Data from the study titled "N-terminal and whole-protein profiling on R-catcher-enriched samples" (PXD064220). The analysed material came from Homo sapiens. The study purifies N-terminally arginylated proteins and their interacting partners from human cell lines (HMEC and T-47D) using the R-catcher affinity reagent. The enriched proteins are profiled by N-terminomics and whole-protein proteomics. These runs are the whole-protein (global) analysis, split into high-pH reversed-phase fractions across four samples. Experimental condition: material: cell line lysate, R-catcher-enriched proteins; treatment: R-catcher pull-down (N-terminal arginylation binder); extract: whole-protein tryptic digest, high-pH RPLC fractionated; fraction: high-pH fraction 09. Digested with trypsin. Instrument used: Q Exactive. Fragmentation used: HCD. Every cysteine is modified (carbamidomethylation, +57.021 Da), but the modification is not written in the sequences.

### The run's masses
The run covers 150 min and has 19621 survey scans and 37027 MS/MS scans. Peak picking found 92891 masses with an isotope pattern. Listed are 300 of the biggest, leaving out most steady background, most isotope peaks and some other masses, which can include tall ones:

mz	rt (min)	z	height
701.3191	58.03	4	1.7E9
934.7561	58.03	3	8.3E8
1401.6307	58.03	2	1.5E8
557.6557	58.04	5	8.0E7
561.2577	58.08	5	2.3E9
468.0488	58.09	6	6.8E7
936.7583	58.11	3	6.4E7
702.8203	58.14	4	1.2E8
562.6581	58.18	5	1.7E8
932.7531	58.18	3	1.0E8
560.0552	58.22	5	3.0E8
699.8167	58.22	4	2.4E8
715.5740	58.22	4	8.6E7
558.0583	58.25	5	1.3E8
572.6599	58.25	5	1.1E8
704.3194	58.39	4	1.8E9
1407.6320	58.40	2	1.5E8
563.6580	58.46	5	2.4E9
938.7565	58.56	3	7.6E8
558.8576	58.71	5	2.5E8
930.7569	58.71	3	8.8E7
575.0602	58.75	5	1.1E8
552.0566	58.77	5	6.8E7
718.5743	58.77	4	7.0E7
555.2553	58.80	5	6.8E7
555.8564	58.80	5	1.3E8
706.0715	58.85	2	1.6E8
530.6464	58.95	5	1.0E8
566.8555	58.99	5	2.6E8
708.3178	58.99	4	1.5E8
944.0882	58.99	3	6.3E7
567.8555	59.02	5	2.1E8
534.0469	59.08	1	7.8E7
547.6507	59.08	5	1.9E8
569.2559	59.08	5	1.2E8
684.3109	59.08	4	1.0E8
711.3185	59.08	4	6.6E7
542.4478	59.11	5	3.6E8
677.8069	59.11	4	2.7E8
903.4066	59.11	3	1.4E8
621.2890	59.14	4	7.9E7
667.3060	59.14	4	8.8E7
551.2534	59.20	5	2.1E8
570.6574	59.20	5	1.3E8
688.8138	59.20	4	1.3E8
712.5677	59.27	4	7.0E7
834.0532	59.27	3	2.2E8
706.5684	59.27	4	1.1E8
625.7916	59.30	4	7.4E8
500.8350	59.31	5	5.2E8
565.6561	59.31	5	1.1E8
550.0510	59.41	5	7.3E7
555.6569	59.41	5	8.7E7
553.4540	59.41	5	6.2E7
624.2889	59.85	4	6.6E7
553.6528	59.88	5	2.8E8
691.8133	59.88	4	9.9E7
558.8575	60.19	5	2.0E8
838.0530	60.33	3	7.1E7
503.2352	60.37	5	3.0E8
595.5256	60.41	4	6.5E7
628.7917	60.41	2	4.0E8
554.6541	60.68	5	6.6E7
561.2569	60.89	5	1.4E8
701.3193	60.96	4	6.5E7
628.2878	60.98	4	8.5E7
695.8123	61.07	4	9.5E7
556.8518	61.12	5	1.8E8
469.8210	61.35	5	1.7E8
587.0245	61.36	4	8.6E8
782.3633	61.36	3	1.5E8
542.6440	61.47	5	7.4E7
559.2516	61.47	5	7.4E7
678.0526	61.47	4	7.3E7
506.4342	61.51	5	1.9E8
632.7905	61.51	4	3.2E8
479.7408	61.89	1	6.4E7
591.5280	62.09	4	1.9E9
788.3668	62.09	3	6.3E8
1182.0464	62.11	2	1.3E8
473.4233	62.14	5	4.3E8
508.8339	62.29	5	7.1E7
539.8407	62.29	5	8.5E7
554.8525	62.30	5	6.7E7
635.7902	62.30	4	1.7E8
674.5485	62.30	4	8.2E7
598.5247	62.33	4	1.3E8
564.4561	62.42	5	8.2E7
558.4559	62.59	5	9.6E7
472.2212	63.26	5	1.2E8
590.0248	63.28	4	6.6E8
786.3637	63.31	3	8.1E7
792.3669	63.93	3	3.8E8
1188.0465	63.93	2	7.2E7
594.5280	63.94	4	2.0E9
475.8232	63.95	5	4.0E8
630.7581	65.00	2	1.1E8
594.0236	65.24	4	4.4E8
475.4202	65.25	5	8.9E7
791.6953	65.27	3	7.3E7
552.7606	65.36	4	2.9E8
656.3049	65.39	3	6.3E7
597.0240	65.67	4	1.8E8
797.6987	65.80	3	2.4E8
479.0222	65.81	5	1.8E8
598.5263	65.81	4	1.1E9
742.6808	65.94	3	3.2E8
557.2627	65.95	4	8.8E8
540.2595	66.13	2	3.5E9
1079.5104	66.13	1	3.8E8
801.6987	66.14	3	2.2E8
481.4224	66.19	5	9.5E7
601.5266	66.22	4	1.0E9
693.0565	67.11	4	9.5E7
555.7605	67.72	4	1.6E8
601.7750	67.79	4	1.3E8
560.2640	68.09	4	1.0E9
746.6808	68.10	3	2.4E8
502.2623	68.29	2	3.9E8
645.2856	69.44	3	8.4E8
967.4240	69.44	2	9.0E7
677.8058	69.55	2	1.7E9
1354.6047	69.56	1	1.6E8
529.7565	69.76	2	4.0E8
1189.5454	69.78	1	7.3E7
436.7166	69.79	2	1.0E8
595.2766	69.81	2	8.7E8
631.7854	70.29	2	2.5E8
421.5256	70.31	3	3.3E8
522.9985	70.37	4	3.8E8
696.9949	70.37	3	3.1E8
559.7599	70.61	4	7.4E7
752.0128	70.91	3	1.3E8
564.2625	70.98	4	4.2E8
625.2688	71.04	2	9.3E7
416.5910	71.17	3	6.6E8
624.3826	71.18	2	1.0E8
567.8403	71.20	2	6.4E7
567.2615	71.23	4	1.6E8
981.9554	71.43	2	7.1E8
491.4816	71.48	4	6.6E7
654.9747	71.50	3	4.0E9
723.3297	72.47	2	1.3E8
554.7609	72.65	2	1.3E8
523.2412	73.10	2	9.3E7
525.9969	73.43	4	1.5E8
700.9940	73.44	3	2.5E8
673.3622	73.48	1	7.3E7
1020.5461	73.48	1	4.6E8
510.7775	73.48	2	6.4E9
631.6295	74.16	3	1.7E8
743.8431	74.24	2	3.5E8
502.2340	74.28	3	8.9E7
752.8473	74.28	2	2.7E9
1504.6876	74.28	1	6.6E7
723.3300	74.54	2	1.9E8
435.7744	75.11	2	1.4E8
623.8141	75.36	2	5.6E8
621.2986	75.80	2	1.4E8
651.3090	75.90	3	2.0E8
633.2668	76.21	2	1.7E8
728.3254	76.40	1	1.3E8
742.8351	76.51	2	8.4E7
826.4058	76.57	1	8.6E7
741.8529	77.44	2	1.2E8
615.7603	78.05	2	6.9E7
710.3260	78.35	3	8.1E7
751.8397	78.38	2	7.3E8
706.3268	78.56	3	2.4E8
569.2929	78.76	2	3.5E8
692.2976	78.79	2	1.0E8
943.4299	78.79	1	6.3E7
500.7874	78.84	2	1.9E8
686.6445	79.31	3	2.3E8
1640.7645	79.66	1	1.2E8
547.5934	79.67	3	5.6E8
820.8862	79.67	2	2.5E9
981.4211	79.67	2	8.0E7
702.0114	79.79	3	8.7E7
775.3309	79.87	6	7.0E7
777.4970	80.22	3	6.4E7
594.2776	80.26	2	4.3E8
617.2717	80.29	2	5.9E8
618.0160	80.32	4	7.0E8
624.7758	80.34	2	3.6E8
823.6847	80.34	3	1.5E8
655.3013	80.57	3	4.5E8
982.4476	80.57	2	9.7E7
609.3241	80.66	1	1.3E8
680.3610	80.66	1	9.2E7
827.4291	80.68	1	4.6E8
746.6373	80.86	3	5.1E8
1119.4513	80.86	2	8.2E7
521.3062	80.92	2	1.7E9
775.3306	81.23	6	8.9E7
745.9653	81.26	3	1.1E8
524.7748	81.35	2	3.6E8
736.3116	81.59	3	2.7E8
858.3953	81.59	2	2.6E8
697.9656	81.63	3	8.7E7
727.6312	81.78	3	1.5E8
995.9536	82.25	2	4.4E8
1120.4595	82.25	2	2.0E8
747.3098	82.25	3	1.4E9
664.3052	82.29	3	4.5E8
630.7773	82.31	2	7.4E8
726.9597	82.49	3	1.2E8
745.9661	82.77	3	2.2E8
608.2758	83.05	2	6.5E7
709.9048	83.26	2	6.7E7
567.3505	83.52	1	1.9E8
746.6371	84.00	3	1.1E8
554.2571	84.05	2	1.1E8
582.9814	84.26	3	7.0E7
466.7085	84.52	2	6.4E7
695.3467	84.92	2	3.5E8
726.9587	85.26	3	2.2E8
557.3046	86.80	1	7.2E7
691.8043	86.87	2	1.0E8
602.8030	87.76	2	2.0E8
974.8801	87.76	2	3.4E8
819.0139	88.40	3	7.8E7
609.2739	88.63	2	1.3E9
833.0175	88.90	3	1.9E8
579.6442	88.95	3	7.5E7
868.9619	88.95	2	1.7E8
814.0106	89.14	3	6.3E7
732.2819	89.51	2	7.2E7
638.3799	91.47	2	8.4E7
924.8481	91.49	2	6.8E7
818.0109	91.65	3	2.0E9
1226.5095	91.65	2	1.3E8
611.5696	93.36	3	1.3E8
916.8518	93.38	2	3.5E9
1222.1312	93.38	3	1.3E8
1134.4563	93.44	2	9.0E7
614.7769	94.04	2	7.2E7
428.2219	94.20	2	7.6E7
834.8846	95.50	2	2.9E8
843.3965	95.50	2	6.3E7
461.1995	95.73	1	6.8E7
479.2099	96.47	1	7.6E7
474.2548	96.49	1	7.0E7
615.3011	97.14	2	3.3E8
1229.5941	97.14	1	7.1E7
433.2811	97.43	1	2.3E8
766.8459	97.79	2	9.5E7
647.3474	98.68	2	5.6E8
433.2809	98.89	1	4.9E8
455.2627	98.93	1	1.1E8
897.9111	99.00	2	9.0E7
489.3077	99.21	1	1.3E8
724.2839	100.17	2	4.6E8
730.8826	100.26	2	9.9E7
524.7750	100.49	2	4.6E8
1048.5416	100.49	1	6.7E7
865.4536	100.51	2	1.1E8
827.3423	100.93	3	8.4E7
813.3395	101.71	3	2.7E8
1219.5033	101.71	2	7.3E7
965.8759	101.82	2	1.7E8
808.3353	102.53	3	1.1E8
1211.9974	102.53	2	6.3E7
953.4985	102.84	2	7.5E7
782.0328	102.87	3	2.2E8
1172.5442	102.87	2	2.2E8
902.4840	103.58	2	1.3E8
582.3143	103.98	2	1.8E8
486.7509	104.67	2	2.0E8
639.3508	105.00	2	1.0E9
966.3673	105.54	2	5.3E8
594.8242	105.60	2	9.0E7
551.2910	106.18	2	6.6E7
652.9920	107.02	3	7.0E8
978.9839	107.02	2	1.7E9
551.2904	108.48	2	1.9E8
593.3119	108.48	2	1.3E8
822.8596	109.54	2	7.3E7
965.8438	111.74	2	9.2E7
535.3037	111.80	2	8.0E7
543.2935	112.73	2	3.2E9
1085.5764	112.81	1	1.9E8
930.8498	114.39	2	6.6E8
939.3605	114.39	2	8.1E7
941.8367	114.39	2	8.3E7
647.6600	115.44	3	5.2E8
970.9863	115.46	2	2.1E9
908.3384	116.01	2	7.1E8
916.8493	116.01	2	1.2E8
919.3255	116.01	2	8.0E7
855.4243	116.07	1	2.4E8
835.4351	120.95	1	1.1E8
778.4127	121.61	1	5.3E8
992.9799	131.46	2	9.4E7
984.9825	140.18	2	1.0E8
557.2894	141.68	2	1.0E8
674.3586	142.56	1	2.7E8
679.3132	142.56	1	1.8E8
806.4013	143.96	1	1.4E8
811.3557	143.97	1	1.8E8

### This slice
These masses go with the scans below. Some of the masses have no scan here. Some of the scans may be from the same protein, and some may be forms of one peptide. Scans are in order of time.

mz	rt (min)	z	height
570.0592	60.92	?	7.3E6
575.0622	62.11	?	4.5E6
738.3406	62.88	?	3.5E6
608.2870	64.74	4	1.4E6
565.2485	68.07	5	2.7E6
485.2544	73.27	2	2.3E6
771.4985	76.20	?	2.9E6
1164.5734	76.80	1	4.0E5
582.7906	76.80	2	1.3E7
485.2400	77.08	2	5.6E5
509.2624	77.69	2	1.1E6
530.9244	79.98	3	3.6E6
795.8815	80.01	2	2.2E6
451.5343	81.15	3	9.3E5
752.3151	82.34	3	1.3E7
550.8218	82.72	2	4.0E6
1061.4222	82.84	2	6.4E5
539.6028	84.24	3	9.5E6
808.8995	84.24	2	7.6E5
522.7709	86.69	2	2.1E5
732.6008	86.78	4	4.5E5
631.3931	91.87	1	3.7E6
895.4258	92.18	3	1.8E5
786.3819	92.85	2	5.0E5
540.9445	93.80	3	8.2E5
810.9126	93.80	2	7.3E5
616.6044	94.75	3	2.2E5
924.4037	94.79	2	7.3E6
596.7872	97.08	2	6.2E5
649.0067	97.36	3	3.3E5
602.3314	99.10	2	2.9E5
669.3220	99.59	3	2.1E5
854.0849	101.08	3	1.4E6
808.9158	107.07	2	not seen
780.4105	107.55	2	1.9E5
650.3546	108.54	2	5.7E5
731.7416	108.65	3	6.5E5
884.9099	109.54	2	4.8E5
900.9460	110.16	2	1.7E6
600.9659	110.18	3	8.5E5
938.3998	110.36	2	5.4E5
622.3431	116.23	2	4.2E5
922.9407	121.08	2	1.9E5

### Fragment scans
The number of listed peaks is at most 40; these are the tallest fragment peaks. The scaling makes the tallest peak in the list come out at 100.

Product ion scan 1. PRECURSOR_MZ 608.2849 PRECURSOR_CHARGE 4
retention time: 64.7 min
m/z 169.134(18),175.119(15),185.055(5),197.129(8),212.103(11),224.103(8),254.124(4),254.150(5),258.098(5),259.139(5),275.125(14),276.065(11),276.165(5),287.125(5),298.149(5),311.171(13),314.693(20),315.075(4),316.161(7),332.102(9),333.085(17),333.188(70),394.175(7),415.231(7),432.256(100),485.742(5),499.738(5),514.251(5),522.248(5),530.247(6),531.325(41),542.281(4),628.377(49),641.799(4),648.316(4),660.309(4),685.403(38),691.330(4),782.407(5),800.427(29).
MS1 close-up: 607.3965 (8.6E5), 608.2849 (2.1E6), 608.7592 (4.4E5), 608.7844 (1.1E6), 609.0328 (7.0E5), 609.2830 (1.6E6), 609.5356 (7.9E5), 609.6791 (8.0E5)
Identified fragments: none
Interpretation: not identified

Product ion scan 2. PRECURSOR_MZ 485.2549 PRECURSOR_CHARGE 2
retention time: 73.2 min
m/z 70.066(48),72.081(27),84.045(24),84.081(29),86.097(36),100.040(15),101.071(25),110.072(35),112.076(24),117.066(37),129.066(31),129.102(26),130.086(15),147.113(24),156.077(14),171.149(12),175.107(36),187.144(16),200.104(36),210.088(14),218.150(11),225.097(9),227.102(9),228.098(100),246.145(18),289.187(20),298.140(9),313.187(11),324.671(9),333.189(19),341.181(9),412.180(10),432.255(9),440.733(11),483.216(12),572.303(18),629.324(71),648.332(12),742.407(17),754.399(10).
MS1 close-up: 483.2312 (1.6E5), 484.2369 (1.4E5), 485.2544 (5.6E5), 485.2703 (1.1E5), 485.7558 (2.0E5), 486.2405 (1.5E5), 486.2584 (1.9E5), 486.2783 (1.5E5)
Identified fragments:
| m/z | ion |
|---|---|
| 228.098 | b2 |
| 629.324 | y7 |
| 70.066 | imm P |
| 200.104 | a2 |
| 86.097 | imm L/I |
| 84.081 | imm K-NH3 |
| 129.102 | y1-H2O |
| 101.071 | imm Q |
| 147.113 | y1 |
| 84.045 | imm E-H2O |
| 289.187 | y3 |
| 572.303 | y6 |
| 742.407 | y8 |
| 130.086 | y1-NH3 |
| 100.040 | b1 |
| 210.088 | b2-H2O |
| 218.150 | y2 |
| 313.187 | a3 |
| 227.102 | internal PE |
| 298.140 | internal PEA |
| 341.181 | b3 |
Interpretation: [+27.9949]-AQLGGPEAAK
P(correct): 85%
Could also be: other (15%)

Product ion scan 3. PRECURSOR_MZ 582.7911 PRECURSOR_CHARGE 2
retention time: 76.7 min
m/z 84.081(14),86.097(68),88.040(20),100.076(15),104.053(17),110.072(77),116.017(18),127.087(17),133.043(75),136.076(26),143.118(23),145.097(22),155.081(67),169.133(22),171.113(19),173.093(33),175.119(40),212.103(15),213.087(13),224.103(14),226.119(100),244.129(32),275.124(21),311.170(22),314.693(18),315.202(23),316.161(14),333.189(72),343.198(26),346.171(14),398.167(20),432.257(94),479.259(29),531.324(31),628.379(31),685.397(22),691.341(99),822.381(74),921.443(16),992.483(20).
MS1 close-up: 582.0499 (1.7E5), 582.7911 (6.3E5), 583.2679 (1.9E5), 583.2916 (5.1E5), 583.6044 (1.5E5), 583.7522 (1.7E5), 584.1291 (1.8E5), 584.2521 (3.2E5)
Identified fragments:
| m/z | ion |
|---|---|
| 226.119 | b3-H2O |
| 691.341 | y6 |
| 822.381 | y7 |
| 155.081 | b2-H2O |
| 173.093 | b2 |
| 244.129 | b3 |
| 479.259 | y4 |
| 343.198 | b4 |
| 315.202 | a4 |
| 145.097 | a2 |
| 992.483 | y9 |
| 88.040 | imm D |
| 398.167 | internal PDGQ |
| 104.053 | imm M |
| 921.443 | y8 |
| 346.171 | y6 2+ |
| 84.081 | imm K-NH3 |
Interpretation: ATAVMPDGQFK
P(correct): 99%

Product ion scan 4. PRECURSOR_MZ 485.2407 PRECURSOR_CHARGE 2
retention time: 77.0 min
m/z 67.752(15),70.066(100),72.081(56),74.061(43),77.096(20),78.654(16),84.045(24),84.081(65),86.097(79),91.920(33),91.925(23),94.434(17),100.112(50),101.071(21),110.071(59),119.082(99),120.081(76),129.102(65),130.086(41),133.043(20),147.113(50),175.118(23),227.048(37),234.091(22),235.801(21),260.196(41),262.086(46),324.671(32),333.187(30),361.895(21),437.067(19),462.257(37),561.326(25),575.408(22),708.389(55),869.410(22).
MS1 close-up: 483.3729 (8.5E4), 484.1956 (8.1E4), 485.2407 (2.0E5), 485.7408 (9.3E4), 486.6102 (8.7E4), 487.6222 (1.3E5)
Identified fragments:
| m/z | ion |
|---|---|
| 86.097 | imm L/I |
| 120.081 | imm F |
| 84.081 | imm K-NH3 |
| 129.102 | y1-H2O |
| 72.081 | imm V |
| 708.389 | y6 |
| 147.113 | y1 |
| 262.086 | b2 |
| 74.061 | a1 |
| 260.196 | y2 |
| 130.086 | y1-NH3 |
| 462.257 | y4 |
| 561.326 | y5 |
| 234.091 | a2 |
| 133.043 | imm C(cam) |
Interpretation: TCFVSDLK
P(correct): 99%

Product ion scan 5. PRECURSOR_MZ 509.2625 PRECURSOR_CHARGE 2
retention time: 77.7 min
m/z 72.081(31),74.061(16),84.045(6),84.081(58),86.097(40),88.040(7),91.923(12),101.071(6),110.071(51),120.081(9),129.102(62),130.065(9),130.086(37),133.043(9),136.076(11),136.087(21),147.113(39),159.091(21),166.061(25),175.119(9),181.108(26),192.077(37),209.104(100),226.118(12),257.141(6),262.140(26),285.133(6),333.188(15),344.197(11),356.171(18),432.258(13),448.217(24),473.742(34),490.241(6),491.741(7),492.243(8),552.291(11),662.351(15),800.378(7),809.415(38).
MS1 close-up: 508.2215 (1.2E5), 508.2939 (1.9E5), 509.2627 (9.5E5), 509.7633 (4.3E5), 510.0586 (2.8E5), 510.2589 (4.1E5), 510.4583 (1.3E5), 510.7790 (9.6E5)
Identified fragments:
| m/z | ion |
|---|---|
| 209.104 | b2 |
| 129.102 | y1-H2O |
| 84.081 | imm K-NH3 |
| 110.071 | imm H |
| 86.097 | imm L/I |
| 147.113 | y1 |
| 809.415 | y6 |
| 130.086 | y1-NH3 |
| 473.742 | y7 2+ |
| 262.140 | y2 |
| 181.108 | a2 |
| 448.217 | y3 |
| 159.091 | imm W |
| 356.171 | b3 |
| 74.061 | imm T |
| 662.351 | y5 |
| 552.291 | b5-H2O |
| 120.081 | imm F |
| 88.040 | imm D |
| 285.133 | internal HF |
| 257.141 | internal HF-CO |
Interpretation: AHFTIWDK
P(correct): 99%

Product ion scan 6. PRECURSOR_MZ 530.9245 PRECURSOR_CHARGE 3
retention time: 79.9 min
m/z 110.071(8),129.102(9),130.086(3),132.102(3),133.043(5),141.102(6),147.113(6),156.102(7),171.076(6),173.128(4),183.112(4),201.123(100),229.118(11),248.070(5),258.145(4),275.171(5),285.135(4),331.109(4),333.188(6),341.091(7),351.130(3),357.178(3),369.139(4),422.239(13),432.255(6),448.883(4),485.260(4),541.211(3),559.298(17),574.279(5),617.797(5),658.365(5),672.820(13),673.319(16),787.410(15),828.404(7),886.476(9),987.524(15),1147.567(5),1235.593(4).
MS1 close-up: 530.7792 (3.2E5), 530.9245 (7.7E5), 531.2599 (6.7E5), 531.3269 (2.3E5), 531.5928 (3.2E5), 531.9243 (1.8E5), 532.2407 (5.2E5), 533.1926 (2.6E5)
Identified fragments:
| m/z | ion |
|---|---|
| 201.123 | a2 |
| 559.298 | y4 |
| 673.319 | y11-NH3 2+ |
| 787.410 | y6 |
| 987.524 | y8 |
| 422.239 | y3 |
| 672.820 | y11-H2O 2+ |
| 229.118 | b2 |
| 886.476 | y7 |
| 129.102 | y1-H2O |
| 110.071 | imm H |
| 147.113 | y1 |
| 617.797 | y10 2+ |
| 133.043 | imm C(cam) |
| 248.070 | internal SC |
| 574.279 | y9 2+ |
| 658.365 | y5 |
| 275.171 | y2 |
| 485.260 | y8-H2O 2+ |
| 258.145 | y2-NH3 |
| 285.135 | internal HF |
| 130.086 | y1-NH3 |
| 357.178 | b3 |
Interpretation: DIQSCTVEVHFQK
P(correct): 99%

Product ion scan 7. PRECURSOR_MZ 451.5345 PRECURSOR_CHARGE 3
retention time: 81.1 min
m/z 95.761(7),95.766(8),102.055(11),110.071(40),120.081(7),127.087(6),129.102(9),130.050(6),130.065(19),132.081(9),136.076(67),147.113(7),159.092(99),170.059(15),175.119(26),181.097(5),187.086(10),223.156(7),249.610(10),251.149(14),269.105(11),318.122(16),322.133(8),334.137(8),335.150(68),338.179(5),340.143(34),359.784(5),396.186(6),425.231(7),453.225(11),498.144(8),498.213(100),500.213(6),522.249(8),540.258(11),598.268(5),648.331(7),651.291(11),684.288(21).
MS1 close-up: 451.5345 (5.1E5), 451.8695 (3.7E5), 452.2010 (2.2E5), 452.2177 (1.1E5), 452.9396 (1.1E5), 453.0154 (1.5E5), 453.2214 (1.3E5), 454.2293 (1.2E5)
Identified fragments:
| m/z | ion |
|---|---|
| 498.213 | y3 |
| 159.092 | imm W |
| 335.150 | y2 |
| 136.076 | imm Y |
| 110.071 | imm H |
| 340.143 | b3 |
| 175.119 | y1 |
| 684.288 | y4 |
| 318.122 | y2-NH3 |
| 251.149 | internal HL |
| 651.291 | b6-H2O |
| 540.258 | b5 |
| 102.055 | imm E |
| 269.105 | internal MH |
| 453.225 | b4 |
| 249.610 | y3 2+ |
| 322.133 | b3-H2O |
| 334.137 | y4-NH3 2+ |
| 522.249 | b5-H2O |
| 425.231 | a4 |
| 223.156 | internal HL-CO |
Interpretation: AMHLSEWYCR
P(correct): 99%

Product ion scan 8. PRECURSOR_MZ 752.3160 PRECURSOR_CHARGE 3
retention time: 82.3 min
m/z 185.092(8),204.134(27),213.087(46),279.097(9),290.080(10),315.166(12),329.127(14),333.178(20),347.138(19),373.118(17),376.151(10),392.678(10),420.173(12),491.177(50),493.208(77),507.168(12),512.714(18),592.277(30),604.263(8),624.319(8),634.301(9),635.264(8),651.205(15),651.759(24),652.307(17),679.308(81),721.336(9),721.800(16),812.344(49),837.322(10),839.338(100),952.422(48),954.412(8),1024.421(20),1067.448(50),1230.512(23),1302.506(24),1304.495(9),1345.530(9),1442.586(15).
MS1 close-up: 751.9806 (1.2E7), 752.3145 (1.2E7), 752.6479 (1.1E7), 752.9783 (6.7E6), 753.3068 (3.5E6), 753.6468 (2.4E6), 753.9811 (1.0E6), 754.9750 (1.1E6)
Identified fragments:
| m/z | ion |
|---|---|
| 839.338 | y7 |
| 952.422 | y8 |
| 592.277 | y5 |
| 204.134 | y2 |
| 1302.506 | b10 |
| 651.759 | b10 2+ |
| 347.138 | y3-NH3 |
| 420.173 | y7 2+ |
Interpretation: HVSVCRNCECLSCIDCGK selected as M+1
P(correct): 60%
Could also be: other (40%)

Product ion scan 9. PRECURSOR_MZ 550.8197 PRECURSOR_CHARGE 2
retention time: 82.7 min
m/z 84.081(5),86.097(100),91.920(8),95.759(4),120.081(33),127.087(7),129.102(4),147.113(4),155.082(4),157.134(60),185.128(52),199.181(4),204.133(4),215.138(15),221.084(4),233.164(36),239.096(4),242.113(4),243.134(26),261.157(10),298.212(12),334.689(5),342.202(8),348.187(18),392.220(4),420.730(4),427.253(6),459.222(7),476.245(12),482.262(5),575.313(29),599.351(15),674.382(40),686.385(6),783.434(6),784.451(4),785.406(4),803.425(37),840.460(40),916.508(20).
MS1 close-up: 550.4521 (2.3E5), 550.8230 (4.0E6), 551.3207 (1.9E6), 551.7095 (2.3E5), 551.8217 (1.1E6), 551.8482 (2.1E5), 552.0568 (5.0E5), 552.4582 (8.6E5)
Identified fragments:
| m/z | ion |
|---|---|
| 86.097 | imm L/I |
| 157.134 | a2 |
| 185.128 | b2 |
| 674.382 | y7 |
| 803.425 | y8 |
| 575.313 | y6 |
| 243.134 | internal LE |
| 916.508 | y9 |
| 348.187 | y4 |
| 215.138 | internal LE-CO |
| 476.245 | y5 |
| 298.212 | b3 |
| 261.157 | y3 |
| 342.202 | internal LEV |
| 459.222 | y5-NH3 |
| 427.253 | b4 |
| 84.081 | imm K-NH3 |
| 129.102 | y1-H2O |
| 204.133 | y2 |
| 147.113 | y1 |
Interpretation: ALLEVVQSGGK
P(correct): 99%

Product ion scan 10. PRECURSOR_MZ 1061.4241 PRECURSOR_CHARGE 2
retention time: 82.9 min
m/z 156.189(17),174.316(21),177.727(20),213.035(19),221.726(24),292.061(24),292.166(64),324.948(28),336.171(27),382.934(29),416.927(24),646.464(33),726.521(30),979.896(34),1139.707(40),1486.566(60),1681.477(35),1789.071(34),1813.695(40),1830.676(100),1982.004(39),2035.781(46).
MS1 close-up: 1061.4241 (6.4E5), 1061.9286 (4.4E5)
Identified fragments: none
Interpretation: unknown

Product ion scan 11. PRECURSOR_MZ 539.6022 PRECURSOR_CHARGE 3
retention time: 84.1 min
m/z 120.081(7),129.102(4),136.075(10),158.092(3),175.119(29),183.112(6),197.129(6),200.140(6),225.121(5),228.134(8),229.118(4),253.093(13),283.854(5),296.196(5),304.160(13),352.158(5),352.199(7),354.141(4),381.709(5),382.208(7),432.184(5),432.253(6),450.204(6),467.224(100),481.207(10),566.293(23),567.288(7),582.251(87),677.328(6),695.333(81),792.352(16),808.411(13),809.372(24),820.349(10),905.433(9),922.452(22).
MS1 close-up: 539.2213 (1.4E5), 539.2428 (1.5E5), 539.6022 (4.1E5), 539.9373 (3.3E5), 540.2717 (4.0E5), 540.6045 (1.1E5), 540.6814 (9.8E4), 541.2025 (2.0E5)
Identified fragments:
| m/z | ion |
|---|---|
| 467.224 | b4 |
| 582.251 | y4 |
| 695.333 | b6 |
| 175.119 | y1 |
| 809.372 | y6 |
| 566.293 | b5 |
| 922.452 | b8 |
| 792.352 | y6-NH3 |
| 808.411 | b7 |
| 253.093 | internal HD |
| 304.160 | y2 |
| 136.075 | imm Y |
| 481.207 | internal HDVE |
| 905.433 | b8-NH3 |
| 228.134 | internal LN |
| 352.199 | b3 |
| 677.328 | b6-H2O |
| 450.204 | y3-NH3 |
| 197.129 | b2-H2O |
| 200.140 | internal LN-CO |
| 352.158 | internal HDV |
| 229.118 | internal VE |
| 354.141 | internal THD |
| 158.092 | y1-NH3 |
Interpretation: LTHDVELNLDYER
P(correct): 99%

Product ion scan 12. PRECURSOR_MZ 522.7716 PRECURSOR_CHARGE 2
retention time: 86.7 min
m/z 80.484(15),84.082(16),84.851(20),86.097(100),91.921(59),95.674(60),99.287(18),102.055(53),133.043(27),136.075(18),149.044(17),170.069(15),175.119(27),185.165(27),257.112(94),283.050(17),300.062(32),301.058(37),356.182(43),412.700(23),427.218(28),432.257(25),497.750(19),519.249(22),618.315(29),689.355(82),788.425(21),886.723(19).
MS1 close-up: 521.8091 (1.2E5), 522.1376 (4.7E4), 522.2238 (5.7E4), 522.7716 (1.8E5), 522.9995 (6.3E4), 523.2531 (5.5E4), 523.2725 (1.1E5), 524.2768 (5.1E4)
Identified fragments:
| m/z | ion |
|---|---|
| 257.112 | b2 |
| 689.355 | y6 |
| 102.055 | imm E |
| 356.182 | b3 |
| 618.315 | y5 |
| 427.218 | b4 |
| 175.119 | y1 |
| 519.249 | y4 |
| 788.425 | y7 |
Interpretation: [+27.9949]-VEVAVESQR
P(correct): 90%

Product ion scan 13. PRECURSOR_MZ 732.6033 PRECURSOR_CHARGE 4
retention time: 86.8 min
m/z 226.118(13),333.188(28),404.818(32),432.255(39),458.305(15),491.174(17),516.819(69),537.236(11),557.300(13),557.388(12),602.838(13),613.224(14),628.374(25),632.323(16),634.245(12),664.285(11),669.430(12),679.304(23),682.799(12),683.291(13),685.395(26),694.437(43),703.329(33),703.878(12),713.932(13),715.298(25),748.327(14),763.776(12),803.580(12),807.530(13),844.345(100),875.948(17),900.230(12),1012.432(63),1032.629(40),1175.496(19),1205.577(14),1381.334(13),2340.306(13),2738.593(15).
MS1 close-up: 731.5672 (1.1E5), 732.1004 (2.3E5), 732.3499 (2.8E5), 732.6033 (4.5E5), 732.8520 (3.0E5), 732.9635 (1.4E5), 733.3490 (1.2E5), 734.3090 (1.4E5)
Identified fragments:
| m/z | ion |
|---|---|
| 844.345 | b7 |
| 516.819 | y9 2+ |
| 1012.432 | b9 |
| 694.437 | y6 |
| 1032.629 | y9 |
| 715.298 | b6 |
| 1175.496 | b10 |
| 875.948 | y17 2+ |
| 458.305 | y4 |
| 226.118 | internal PQ |
| 602.838 | y11 2+ |
| 807.530 | y7 |
| 703.878 | y13 2+ |
Interpretation: RNEDAEEPAYGDTASN[+0.9840]GDPQIHVGLLR selected as M+2
P(correct): 60%
Could also be: RNEDAEEPAYGDTASNGDPQIHVGLLR selected as M+3 (30%)
Either deamidation, or the instrument picked a heavier isotope.

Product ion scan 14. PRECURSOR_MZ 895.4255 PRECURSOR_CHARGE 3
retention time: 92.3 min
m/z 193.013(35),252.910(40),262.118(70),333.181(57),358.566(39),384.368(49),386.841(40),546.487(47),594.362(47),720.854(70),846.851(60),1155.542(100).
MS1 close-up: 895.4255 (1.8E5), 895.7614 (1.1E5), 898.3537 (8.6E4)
Identified fragments:
| m/z | ion |
|---|---|
| 1155.542 | y21 2+ |
| 262.118 | b2 |
| 720.854 | y13 2+ |
| 333.181 | y3 |
Interpretation: FNIDGNNERPSPPPNVDYPLDGEK
P(correct): 60%
Could also be: other (40%)

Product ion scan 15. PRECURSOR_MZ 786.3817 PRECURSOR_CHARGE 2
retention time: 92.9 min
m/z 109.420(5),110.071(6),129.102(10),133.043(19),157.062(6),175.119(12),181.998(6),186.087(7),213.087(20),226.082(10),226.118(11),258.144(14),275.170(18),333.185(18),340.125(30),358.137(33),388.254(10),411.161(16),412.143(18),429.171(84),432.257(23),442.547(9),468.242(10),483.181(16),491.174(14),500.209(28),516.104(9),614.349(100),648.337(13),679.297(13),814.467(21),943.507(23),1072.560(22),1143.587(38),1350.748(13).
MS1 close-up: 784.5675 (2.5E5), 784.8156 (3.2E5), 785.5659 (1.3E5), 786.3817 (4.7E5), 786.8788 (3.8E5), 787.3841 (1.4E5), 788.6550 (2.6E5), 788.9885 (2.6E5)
Identified fragments:
| m/z | ion |
|---|---|
| 614.349 | y5 |
| 429.171 | b4 |
| 1143.587 | y10 |
| 358.137 | b3 |
| 340.125 | b3-H2O |
| 500.209 | b5 |
| 943.507 | y8 |
| 1072.560 | y9 |
| 814.467 | y7 |
| 412.143 | b4-NH3 |
| 275.170 | y2 |
| 411.161 | b4-H2O |
| 483.181 | b5-NH3 |
| 258.144 | y2-NH3 |
| 468.242 | internal PEIQ |
| 388.254 | y3 |
| 129.102 | y1-H2O |
| 226.082 | b2-H2O |
| 186.087 | internal NA |
Interpretation: [+27.9949]-NTNAAEESLPEIQK
P(correct): 75%
Could also be: NT[+27.9949]NAAEESLPEIQK (15%); other (10%)
Same sequence; the site is what is uncertain.

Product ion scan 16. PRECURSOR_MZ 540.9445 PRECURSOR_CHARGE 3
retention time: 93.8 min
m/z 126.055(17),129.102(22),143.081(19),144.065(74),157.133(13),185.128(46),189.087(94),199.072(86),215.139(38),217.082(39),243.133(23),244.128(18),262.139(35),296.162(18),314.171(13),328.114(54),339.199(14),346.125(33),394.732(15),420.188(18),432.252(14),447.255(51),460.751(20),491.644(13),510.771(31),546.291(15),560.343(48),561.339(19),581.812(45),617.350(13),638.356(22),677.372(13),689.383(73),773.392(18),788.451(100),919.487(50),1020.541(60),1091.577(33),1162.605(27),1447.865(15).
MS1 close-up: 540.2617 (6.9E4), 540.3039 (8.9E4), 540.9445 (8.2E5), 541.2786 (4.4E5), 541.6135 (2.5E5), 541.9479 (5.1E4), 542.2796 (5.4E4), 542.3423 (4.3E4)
Identified fragments:
| m/z | ion |
|---|---|
| 788.451 | y7 |
| 189.087 | a2 |
| 199.072 | b2-H2O |
| 689.383 | y6 |
| 1020.541 | y9 |
| 328.114 | b3-H2O |
| 447.255 | y4 |
| 919.487 | y8 |
| 560.343 | y5 |
| 185.128 | internal LA |
| 581.812 | y11 2+ |
| 217.082 | b2 |
| 215.139 | internal EL-CO |
| 262.139 | y2 |
| 1091.577 | y10 |
| 346.125 | b3 |
| 510.771 | y9 2+ |
| 1162.605 | y11 |
| 243.133 | internal EL |
| 129.102 | y1-H2O |
| 638.356 | y12 2+ |
| 143.081 | internal AA |
| 244.128 | y2-H2O |
| 296.162 | internal ELA-H2O |
| 546.291 | y10 2+ |
| 394.732 | y7 2+ |
| 157.133 | internal LA-CO |
| 314.171 | internal ELA |
Interpretation: DTELAATMVELGKDK
P(correct): 99%

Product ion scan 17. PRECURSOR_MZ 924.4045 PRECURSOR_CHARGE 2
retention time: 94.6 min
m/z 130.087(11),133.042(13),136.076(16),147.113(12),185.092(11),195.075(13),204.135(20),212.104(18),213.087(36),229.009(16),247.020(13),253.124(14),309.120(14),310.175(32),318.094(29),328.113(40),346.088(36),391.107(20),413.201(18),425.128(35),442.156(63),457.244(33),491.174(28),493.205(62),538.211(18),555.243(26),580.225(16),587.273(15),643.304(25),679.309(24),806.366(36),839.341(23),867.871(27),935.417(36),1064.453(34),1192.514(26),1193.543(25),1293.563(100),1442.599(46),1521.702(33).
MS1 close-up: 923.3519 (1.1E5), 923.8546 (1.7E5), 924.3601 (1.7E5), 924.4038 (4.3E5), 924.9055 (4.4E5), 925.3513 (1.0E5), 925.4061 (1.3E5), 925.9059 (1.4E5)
Identified fragments:
| m/z | ion |
|---|---|
| 1293.563 | y10 |
| 442.156 | b4 |
| 328.113 | internal PDD |
| 213.087 | internal PD |
| 935.417 | y7 |
| 806.366 | y6 |
| 425.128 | b4-NH3 |
| 1064.453 | y8 |
| 1521.702 | y12 |
| 457.244 | y3 |
| 310.175 | y2 |
| 1192.514 | y9 |
| 555.243 | b5 |
| 643.304 | y5 |
| 538.211 | b5-NH3 |
| 212.104 | b2 |
| 136.076 | imm Y |
| 309.120 | b3-H2O |
| 195.075 | b2-NH3 |
| 147.113 | y1 |
| 185.092 | internal PD-CO |
| 130.087 | y1-NH3 |
Interpretation: NPDDITQEEYGEFYK
P(correct): 99%

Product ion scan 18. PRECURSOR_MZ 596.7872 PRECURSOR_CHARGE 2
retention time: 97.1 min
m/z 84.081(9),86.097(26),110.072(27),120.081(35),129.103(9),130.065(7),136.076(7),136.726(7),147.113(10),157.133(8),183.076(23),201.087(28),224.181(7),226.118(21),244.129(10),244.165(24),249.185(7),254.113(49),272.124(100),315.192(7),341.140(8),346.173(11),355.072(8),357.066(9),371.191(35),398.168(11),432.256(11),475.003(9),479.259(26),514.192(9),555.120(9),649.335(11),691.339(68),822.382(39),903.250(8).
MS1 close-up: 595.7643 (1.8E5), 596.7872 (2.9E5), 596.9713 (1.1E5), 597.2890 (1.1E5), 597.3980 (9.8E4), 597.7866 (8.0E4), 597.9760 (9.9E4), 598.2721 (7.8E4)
Compared with scan 3, the neutral mass is about 27.99 Da heavier. The peaks in common include scan 3's y4, y6, y6 2+ and y7. Moved by the same mass: that scan's b2 to 201.087, b3 to 272.124, b4 to 371.191.
Identified fragments:
| m/z | ion |
|---|---|
| 272.124 | b3 |
| 691.339 | y6 |
| 254.113 | b3-H2O |
| 822.382 | y7 |
| 120.081 | imm F |
| 371.191 | b4 |
| 201.087 | b2 |
| 479.259 | y4 |
| 183.076 | b2-H2O |
| 398.168 | internal PDGQ |
| 346.173 | y6 2+ |
| 244.129 | a3 |
| 147.113 | y1 |
| 84.081 | imm K-NH3 |
| 129.103 | y1-H2O |
Interpretation: [+27.9949]-ATAVMPDGQFK
P(correct): 80%
Could also be: AT[+27.9949]AVMPDGQFK (5%)
Same sequence; the site is what is uncertain.

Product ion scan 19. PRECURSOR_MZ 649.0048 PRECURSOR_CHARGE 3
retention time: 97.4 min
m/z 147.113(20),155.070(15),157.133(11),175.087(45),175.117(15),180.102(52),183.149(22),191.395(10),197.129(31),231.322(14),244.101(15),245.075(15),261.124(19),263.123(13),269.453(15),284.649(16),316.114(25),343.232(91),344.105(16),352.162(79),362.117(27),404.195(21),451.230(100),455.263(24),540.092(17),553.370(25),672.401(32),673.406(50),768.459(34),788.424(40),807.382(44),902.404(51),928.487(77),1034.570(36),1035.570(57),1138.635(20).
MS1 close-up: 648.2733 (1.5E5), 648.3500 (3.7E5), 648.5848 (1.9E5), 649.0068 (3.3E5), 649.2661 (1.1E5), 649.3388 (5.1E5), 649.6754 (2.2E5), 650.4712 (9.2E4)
Identified fragments:
| m/z | ion |
|---|---|
| 451.230 | b4 |
| 343.232 | y3 |
| 352.162 | b3 |
| 928.487 | y8 |
| 807.382 | b7 |
| 788.424 | y14-H2O 2+ |
| 768.459 | y7 |
| 197.129 | internal VP |
| 553.370 | y5 |
| 404.195 | b7 2+ |
| 147.113 | y1 |
| 1138.635 | y10 |
Interpretation: DVHVPVCPLCNTPIPVK
P(correct): 99%

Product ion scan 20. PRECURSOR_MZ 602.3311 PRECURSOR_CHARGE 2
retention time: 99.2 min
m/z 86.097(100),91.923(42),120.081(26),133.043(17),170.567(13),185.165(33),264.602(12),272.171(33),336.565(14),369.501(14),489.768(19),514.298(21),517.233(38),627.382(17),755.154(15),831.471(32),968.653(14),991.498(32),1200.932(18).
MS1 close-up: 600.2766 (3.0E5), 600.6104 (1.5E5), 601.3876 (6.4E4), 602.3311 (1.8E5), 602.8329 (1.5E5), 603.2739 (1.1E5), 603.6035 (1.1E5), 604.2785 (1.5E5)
Identified fragments:
| m/z | ion |
|---|---|
| 86.097 | imm L/I |
| 185.165 | a2 |
| 272.171 | y2 |
| 991.498 | y8 |
| 831.471 | y7 |
| 120.081 | imm F |
| 514.298 | y4 |
| 627.382 | y5 |
| 133.043 | imm C(cam) |
Interpretation: LVCGFILEPR
P(correct): 99%

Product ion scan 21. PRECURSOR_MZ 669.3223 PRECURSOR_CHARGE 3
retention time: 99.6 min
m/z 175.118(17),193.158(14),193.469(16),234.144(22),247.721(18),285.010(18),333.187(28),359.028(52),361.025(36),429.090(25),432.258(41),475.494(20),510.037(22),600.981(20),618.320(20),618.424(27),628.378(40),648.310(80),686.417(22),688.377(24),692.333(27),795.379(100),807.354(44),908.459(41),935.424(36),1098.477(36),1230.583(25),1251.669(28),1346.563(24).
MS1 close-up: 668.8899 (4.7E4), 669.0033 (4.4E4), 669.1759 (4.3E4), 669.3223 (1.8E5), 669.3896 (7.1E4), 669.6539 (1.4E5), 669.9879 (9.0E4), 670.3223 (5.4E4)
Identified fragments:
| m/z | ion |
|---|---|
| 795.379 | b7 |
| 648.310 | b6 |
| 807.354 | y7 |
| 908.459 | b8 |
| 1098.477 | y9 |
| 935.424 | y8 |
| 692.333 | y6 |
| 234.144 | y2 |
Interpretation: [+27.9949]-HPVTGQFLYQDSNWASK
P(correct): 25%
Could also be: HPVT[+27.9949]GQFLYQDSNWASK (5%); other (70%)
Same sequence; the site is what is uncertain.

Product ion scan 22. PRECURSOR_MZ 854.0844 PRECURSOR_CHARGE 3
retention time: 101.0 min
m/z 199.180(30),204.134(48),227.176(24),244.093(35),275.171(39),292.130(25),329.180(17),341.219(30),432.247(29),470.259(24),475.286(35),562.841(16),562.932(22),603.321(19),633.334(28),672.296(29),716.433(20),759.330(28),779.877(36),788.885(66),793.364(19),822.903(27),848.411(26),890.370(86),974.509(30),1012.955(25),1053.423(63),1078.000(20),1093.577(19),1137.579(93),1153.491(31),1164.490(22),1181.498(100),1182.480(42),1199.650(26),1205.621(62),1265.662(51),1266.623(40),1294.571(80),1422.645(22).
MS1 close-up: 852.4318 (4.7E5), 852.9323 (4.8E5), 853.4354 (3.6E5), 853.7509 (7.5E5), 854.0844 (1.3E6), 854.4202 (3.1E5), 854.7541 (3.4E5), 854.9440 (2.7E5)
Identified fragments:
| m/z | ion |
|---|---|
| 1137.579 | y10 |
| 1294.571 | b11 |
| 1265.662 | y11 |
| 204.134 | y2 |
| 275.171 | y3 |
| 475.286 | y5 |
| 341.219 | internal LQV |
| 974.509 | y9 |
| 633.334 | y11 2+ |
| 470.259 | internal ELQV |
| 1422.645 | b12 |
| 716.433 | y7 |
| 793.364 | b13 2+ |
| 329.180 | internal QVT |
Interpretation: SRAEAEAWYQ[+0.9840]TKYEELQVTAGK selected as M+1
P(correct): 70%
Could also be: other (30%)

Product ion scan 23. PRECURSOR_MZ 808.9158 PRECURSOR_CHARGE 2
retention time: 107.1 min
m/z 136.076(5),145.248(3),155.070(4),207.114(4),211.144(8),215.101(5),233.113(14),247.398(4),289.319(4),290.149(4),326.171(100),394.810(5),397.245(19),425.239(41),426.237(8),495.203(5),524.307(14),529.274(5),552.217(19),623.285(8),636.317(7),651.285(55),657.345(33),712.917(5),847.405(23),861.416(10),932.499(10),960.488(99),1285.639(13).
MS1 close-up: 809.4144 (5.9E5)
Identified fragments:
| m/z | ion |
|---|---|
| 326.171 | internal PLD |
| 960.488 | b9 |
| 651.285 | b6 |
| 425.239 | internal PLDV |
| 657.345 | y6 |
| 847.405 | b8 |
| 552.217 | b5 |
| 524.307 | internal PLDVV |
| 233.113 | y2 |
| 932.499 | a9 |
| 211.144 | internal IP |
| 623.285 | a6 |
| 215.101 | y2-H2O |
| 529.274 | b10 2+ |
Interpretation: GNQHDVPVIPLDVVD
P(correct): 99%

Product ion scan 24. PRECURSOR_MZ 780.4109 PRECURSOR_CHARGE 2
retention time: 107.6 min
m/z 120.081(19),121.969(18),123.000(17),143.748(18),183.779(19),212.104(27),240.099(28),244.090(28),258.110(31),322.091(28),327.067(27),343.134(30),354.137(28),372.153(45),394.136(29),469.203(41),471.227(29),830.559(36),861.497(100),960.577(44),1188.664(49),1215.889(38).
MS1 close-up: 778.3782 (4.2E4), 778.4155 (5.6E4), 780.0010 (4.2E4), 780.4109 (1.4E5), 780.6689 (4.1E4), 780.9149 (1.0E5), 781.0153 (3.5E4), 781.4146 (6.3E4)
Identified fragments:
| m/z | ion |
|---|---|
| 861.497 | y9 |
| 1188.664 | y12 |
| 372.153 | b3 |
| 960.577 | y10 |
| 469.203 | b4 |
| 258.110 | b2 |
| 354.137 | b3-H2O |
| 240.099 | b2-H2O |
| 212.104 | internal NP |
Interpretation: [+27.9949]-TQNPMVTGTSVLGVK
P(correct): 40%
Could also be: other (60%)

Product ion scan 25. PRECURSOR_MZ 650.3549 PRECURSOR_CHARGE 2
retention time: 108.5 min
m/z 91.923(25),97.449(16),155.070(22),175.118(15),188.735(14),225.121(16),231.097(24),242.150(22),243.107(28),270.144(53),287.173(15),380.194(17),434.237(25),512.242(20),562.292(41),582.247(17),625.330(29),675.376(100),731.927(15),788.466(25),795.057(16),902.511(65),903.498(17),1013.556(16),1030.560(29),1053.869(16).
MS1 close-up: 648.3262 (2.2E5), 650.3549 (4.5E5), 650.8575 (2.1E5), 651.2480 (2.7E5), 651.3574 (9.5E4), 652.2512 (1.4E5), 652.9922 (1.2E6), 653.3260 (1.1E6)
Identified fragments:
| m/z | ion |
|---|---|
| 675.376 | y6 |
| 902.511 | y8 |
| 270.144 | b2 |
| 562.292 | y5 |
| 1030.560 | y9 |
| 625.330 | b5 |
| 243.107 | internal QN |
| 434.237 | y4 |
| 788.466 | y7 |
| 242.150 | a2 |
| 512.242 | b4 |
| 380.194 | b3-H2O |
| 175.118 | y1 |
Interpretation: [+27.9949]-QLQNIIQATSR
P(correct): 90%

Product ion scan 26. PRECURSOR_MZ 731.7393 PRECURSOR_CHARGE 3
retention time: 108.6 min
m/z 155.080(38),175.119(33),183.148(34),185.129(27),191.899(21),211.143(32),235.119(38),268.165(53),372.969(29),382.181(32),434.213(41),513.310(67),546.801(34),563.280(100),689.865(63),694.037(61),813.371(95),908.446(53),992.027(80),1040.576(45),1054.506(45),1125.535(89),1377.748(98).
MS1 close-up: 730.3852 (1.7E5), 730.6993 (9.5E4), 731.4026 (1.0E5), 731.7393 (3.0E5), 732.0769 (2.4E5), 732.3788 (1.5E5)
Identified fragments:
| m/z | ion |
|---|---|
| 563.280 | y5 |
| 1377.748 | y12 |
| 813.371 | y7 |
| 513.310 | b10 2+ |
| 908.446 | y8-H2O |
| 268.165 | b3 |
| 1054.506 | y9 |
| 235.119 | internal PH |
| 155.080 | internal PG |
| 183.148 | a2 |
| 175.119 | y1 |
| 211.143 | b2 |
Interpretation: IPGLLSPHPLLQLSYTATDR selected as M+1
P(correct): 65%
Could also be: IPGLLSPHPLLQ[+0.9840]LSYTATDR (15%); other (20%)
Either deamidation, or the instrument picked a heavier isotope.

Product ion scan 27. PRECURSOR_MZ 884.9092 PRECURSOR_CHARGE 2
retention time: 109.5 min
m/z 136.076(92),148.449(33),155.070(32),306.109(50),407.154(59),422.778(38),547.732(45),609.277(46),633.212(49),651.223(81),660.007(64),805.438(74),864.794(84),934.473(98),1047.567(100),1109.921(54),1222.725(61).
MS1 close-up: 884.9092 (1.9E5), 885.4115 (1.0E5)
Identified fragments:
| m/z | ion |
|---|---|
| 1047.567 | y9 |
| 934.473 | y8 |
| 136.076 | imm Y |
| 651.223 | b5 |
| 805.438 | y7 |
| 407.154 | b3 |
| 306.109 | b2 |
| 633.212 | b5-H2O |
Interpretation: [+27.9949]-NYTDEAIETDDLTIK
P(correct): 40%
Could also be: other (60%)

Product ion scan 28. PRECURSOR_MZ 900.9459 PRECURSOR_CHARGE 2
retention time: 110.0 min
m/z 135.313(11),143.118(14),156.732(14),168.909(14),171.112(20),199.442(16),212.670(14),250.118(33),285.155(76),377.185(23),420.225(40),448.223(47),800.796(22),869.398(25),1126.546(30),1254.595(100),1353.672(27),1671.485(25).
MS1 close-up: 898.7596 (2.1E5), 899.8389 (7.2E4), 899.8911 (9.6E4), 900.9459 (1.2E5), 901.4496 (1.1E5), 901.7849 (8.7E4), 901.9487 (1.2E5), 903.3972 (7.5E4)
Identified fragments:
| m/z | ion |
|---|---|
| 1254.595 | y12 |
| 285.155 | b3 |
| 448.223 | b4 |
| 420.225 | a4 |
| 1126.546 | y10 |
| 1353.672 | y13 |
| 869.398 | y7 |
| 171.112 | b2 |
| 143.118 | a2 |
Interpretation: AVNYVGAGTVEFIMDSK
P(correct): 90%

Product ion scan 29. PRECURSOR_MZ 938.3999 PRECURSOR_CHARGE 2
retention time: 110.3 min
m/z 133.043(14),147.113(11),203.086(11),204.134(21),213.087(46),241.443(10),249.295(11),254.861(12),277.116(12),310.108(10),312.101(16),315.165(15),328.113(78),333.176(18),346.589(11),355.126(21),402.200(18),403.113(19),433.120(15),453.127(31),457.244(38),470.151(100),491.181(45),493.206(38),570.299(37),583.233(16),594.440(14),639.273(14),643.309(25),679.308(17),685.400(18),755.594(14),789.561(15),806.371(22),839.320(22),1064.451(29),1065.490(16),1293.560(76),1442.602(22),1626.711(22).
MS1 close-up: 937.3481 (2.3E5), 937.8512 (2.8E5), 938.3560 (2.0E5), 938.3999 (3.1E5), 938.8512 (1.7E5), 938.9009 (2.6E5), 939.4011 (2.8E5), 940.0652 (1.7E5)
Compared with scan 17, this peptide measures about 27.99 Da heavier. The peaks in common include that scan's y1, y3, y5, y6, y8 and y10. Shifted by that mass: scan 17's b4 to 470.151, b5 to 583.233.
Identified fragments:
| m/z | ion |
|---|---|
| 470.151 | b4 |
| 328.113 | internal PDD |
| 1293.560 | y10 |
| 457.244 | y3 |
| 453.127 | b4-NH3 |
| 1064.451 | y8 |
| 643.309 | y5 |
| 806.371 | y6 |
| 355.126 | b3 |
| 583.233 | b5 |
| 147.113 | y1 |
Interpretation: [+27.9949]-NPDDITQEEYGEFYK
P(correct): 90%

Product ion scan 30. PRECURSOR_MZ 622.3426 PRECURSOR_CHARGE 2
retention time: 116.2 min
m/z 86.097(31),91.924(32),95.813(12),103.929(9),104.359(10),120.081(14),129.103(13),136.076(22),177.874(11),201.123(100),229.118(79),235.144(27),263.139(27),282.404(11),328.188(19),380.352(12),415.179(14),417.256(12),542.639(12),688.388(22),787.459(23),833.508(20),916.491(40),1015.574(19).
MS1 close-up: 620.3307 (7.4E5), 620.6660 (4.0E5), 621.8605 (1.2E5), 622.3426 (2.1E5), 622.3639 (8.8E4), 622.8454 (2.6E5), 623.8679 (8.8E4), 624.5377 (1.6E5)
Identified fragments:
| m/z | ion |
|---|---|
| 201.123 | a2 |
| 229.118 | b2 |
| 916.491 | y8 |
| 86.097 | imm L/I |
| 787.459 | y7 |
| 688.388 | y6 |
| 1015.574 | y9 |
| 328.188 | b3 |
| 129.103 | y1-H2O |
Interpretation: DLVEVADILEK
P(correct): 90%

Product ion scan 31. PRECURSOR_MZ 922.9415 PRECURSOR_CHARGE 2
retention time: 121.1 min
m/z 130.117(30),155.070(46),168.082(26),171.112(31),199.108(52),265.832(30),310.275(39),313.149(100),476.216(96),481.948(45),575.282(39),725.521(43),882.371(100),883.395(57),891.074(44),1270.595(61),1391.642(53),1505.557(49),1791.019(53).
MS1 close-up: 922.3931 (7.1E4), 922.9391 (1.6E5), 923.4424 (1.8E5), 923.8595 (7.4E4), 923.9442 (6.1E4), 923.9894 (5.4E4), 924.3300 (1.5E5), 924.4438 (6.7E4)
Identified fragments:
| m/z | ion |
|---|---|
| 313.149 | b3 |
| 476.216 | b4 |
| 1270.595 | y12 |
| 199.108 | b2 |
| 575.282 | b5 |
| 171.112 | a2 |
Interpretation: [+27.9949]-AVNYVGAGTVEFIM[+15.9949]DSK
P(correct): 40%
Could also be: other (60%)

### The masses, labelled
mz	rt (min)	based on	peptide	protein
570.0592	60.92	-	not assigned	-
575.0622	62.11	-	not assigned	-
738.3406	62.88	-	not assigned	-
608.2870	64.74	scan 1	not assigned	-
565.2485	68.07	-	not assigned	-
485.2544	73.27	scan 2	[+27.9949]-AQLGGPEAAK	HSPB1
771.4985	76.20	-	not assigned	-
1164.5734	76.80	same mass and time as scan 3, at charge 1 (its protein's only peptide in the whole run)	ATAVMPDGQFK	PRDX1 (rests on one peptide)
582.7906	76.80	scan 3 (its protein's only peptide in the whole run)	ATAVMPDGQFK	PRDX1 (rests on one peptide)
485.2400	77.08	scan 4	TCFVSDLK	ACTR10
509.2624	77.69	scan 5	AHFTIWDK	MRPL39
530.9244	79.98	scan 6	DIQSCTVEVHFQK	SMC4
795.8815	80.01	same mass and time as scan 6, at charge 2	DIQSCTVEVHFQK	SMC4
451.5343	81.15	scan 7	AMHLSEWYCR	MRPL39
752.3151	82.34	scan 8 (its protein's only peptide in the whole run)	HVSVCRNCECLSCIDCGK selected as M+1 (uncertain)	LYAR, if the peptide is right (rests on one peptide)
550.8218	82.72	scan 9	ALLEVVQSGGK	PSMA7 (or a close relative)
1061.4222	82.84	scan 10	not assigned	-
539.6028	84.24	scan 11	LTHDVELNLDYER	TFRC
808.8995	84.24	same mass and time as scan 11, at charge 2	LTHDVELNLDYER	TFRC
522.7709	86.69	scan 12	[+27.9949]-VEVAVESQR	GRPEL2
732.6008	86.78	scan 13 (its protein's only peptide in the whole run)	RNEDAEEPAYGDTASN[+0.9840]GDPQIHVGLLR selected as M+2 (uncertain)	WWC3 (rests on one peptide)
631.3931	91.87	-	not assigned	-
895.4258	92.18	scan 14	FNIDGNNERPSPPPNVDYPLDGEK (uncertain)	ACTR10, if the peptide is right
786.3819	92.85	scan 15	[+27.9949]-NTNAAEESLPEIQK (site uncertain)	SMC4
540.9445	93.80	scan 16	DTELAATMVELGKDK	GIPC1
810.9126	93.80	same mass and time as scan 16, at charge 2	DTELAATMVELGKDK	GIPC1
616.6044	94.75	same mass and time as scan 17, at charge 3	NPDDITQEEYGEFYK	HSP90AB1
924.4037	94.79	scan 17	NPDDITQEEYGEFYK	HSP90AB1
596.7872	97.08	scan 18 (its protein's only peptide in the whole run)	[+27.9949]-ATAVMPDGQFK (site uncertain)	PRDX1 (rests on one peptide)
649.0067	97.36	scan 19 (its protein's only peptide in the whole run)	DVHVPVCPLCNTPIPVK	ZFAND2A (rests on one peptide)
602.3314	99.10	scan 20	LVCGFILEPR	HPS3
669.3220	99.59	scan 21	[+27.9949]-HPVTGQFLYQDSNWASK (only a guess)	TFRC, if the peptide is right
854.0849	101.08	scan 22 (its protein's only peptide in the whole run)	SRAEAEAWYQ[+0.9840]TKYEELQVTAGK selected as M+1 (uncertain)	KRT79 (or a close relative), a contaminant, if the peptide is right (rests on one peptide)
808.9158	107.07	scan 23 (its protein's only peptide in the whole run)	GNQHDVPVIPLDVVD	CASP6 (rests on one peptide)
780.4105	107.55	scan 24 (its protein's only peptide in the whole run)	[+27.9949]-TQNPMVTGTSVLGVK (only a guess)	PSMB4, if the peptide is right (rests on one peptide)
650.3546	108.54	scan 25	[+27.9949]-QLQNIIQATSR	DSP
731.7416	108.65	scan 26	IPGLLSPHPLLQLSYTATDR selected as M+1 (uncertain)	FASN
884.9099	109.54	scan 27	[+27.9949]-NYTDEAIETDDLTIK (only a guess)	PSMA7, if the peptide is right
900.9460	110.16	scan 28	AVNYVGAGTVEFIMDSK	MCCC1
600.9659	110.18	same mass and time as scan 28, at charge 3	AVNYVGAGTVEFIMDSK	MCCC1
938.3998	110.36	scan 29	[+27.9949]-NPDDITQEEYGEFYK	HSP90AB1
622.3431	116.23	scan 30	DLVEVADILEK	GRPEL2
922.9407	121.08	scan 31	[+27.9949]-AVNYVGAGTVEFIM[+15.9949]DSK (only a guess)	MCCC1, if the peptide is right

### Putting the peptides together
- Scans 5 and 7: 2 peptides of Large ribosomal subunit protein mL39 (MRPL39, Q9NYK5). These scans cover residues 92-101 and 308-315 of its 338 residues.
- Scans 6 and 15: 2 peptides of Structural maintenance of chromosomes protein 4 (SMC4, Q9NTJ3). These scans cover residues 154-166 and 975-988 of its 1288 residues.
- Scans 12 and 30: 2 peptides of GrpE protein homolog 2, mitochondrial (GRPEL2, Q8TAA5). These scans cover residues 112-122 and 215-223 of its 225 residues.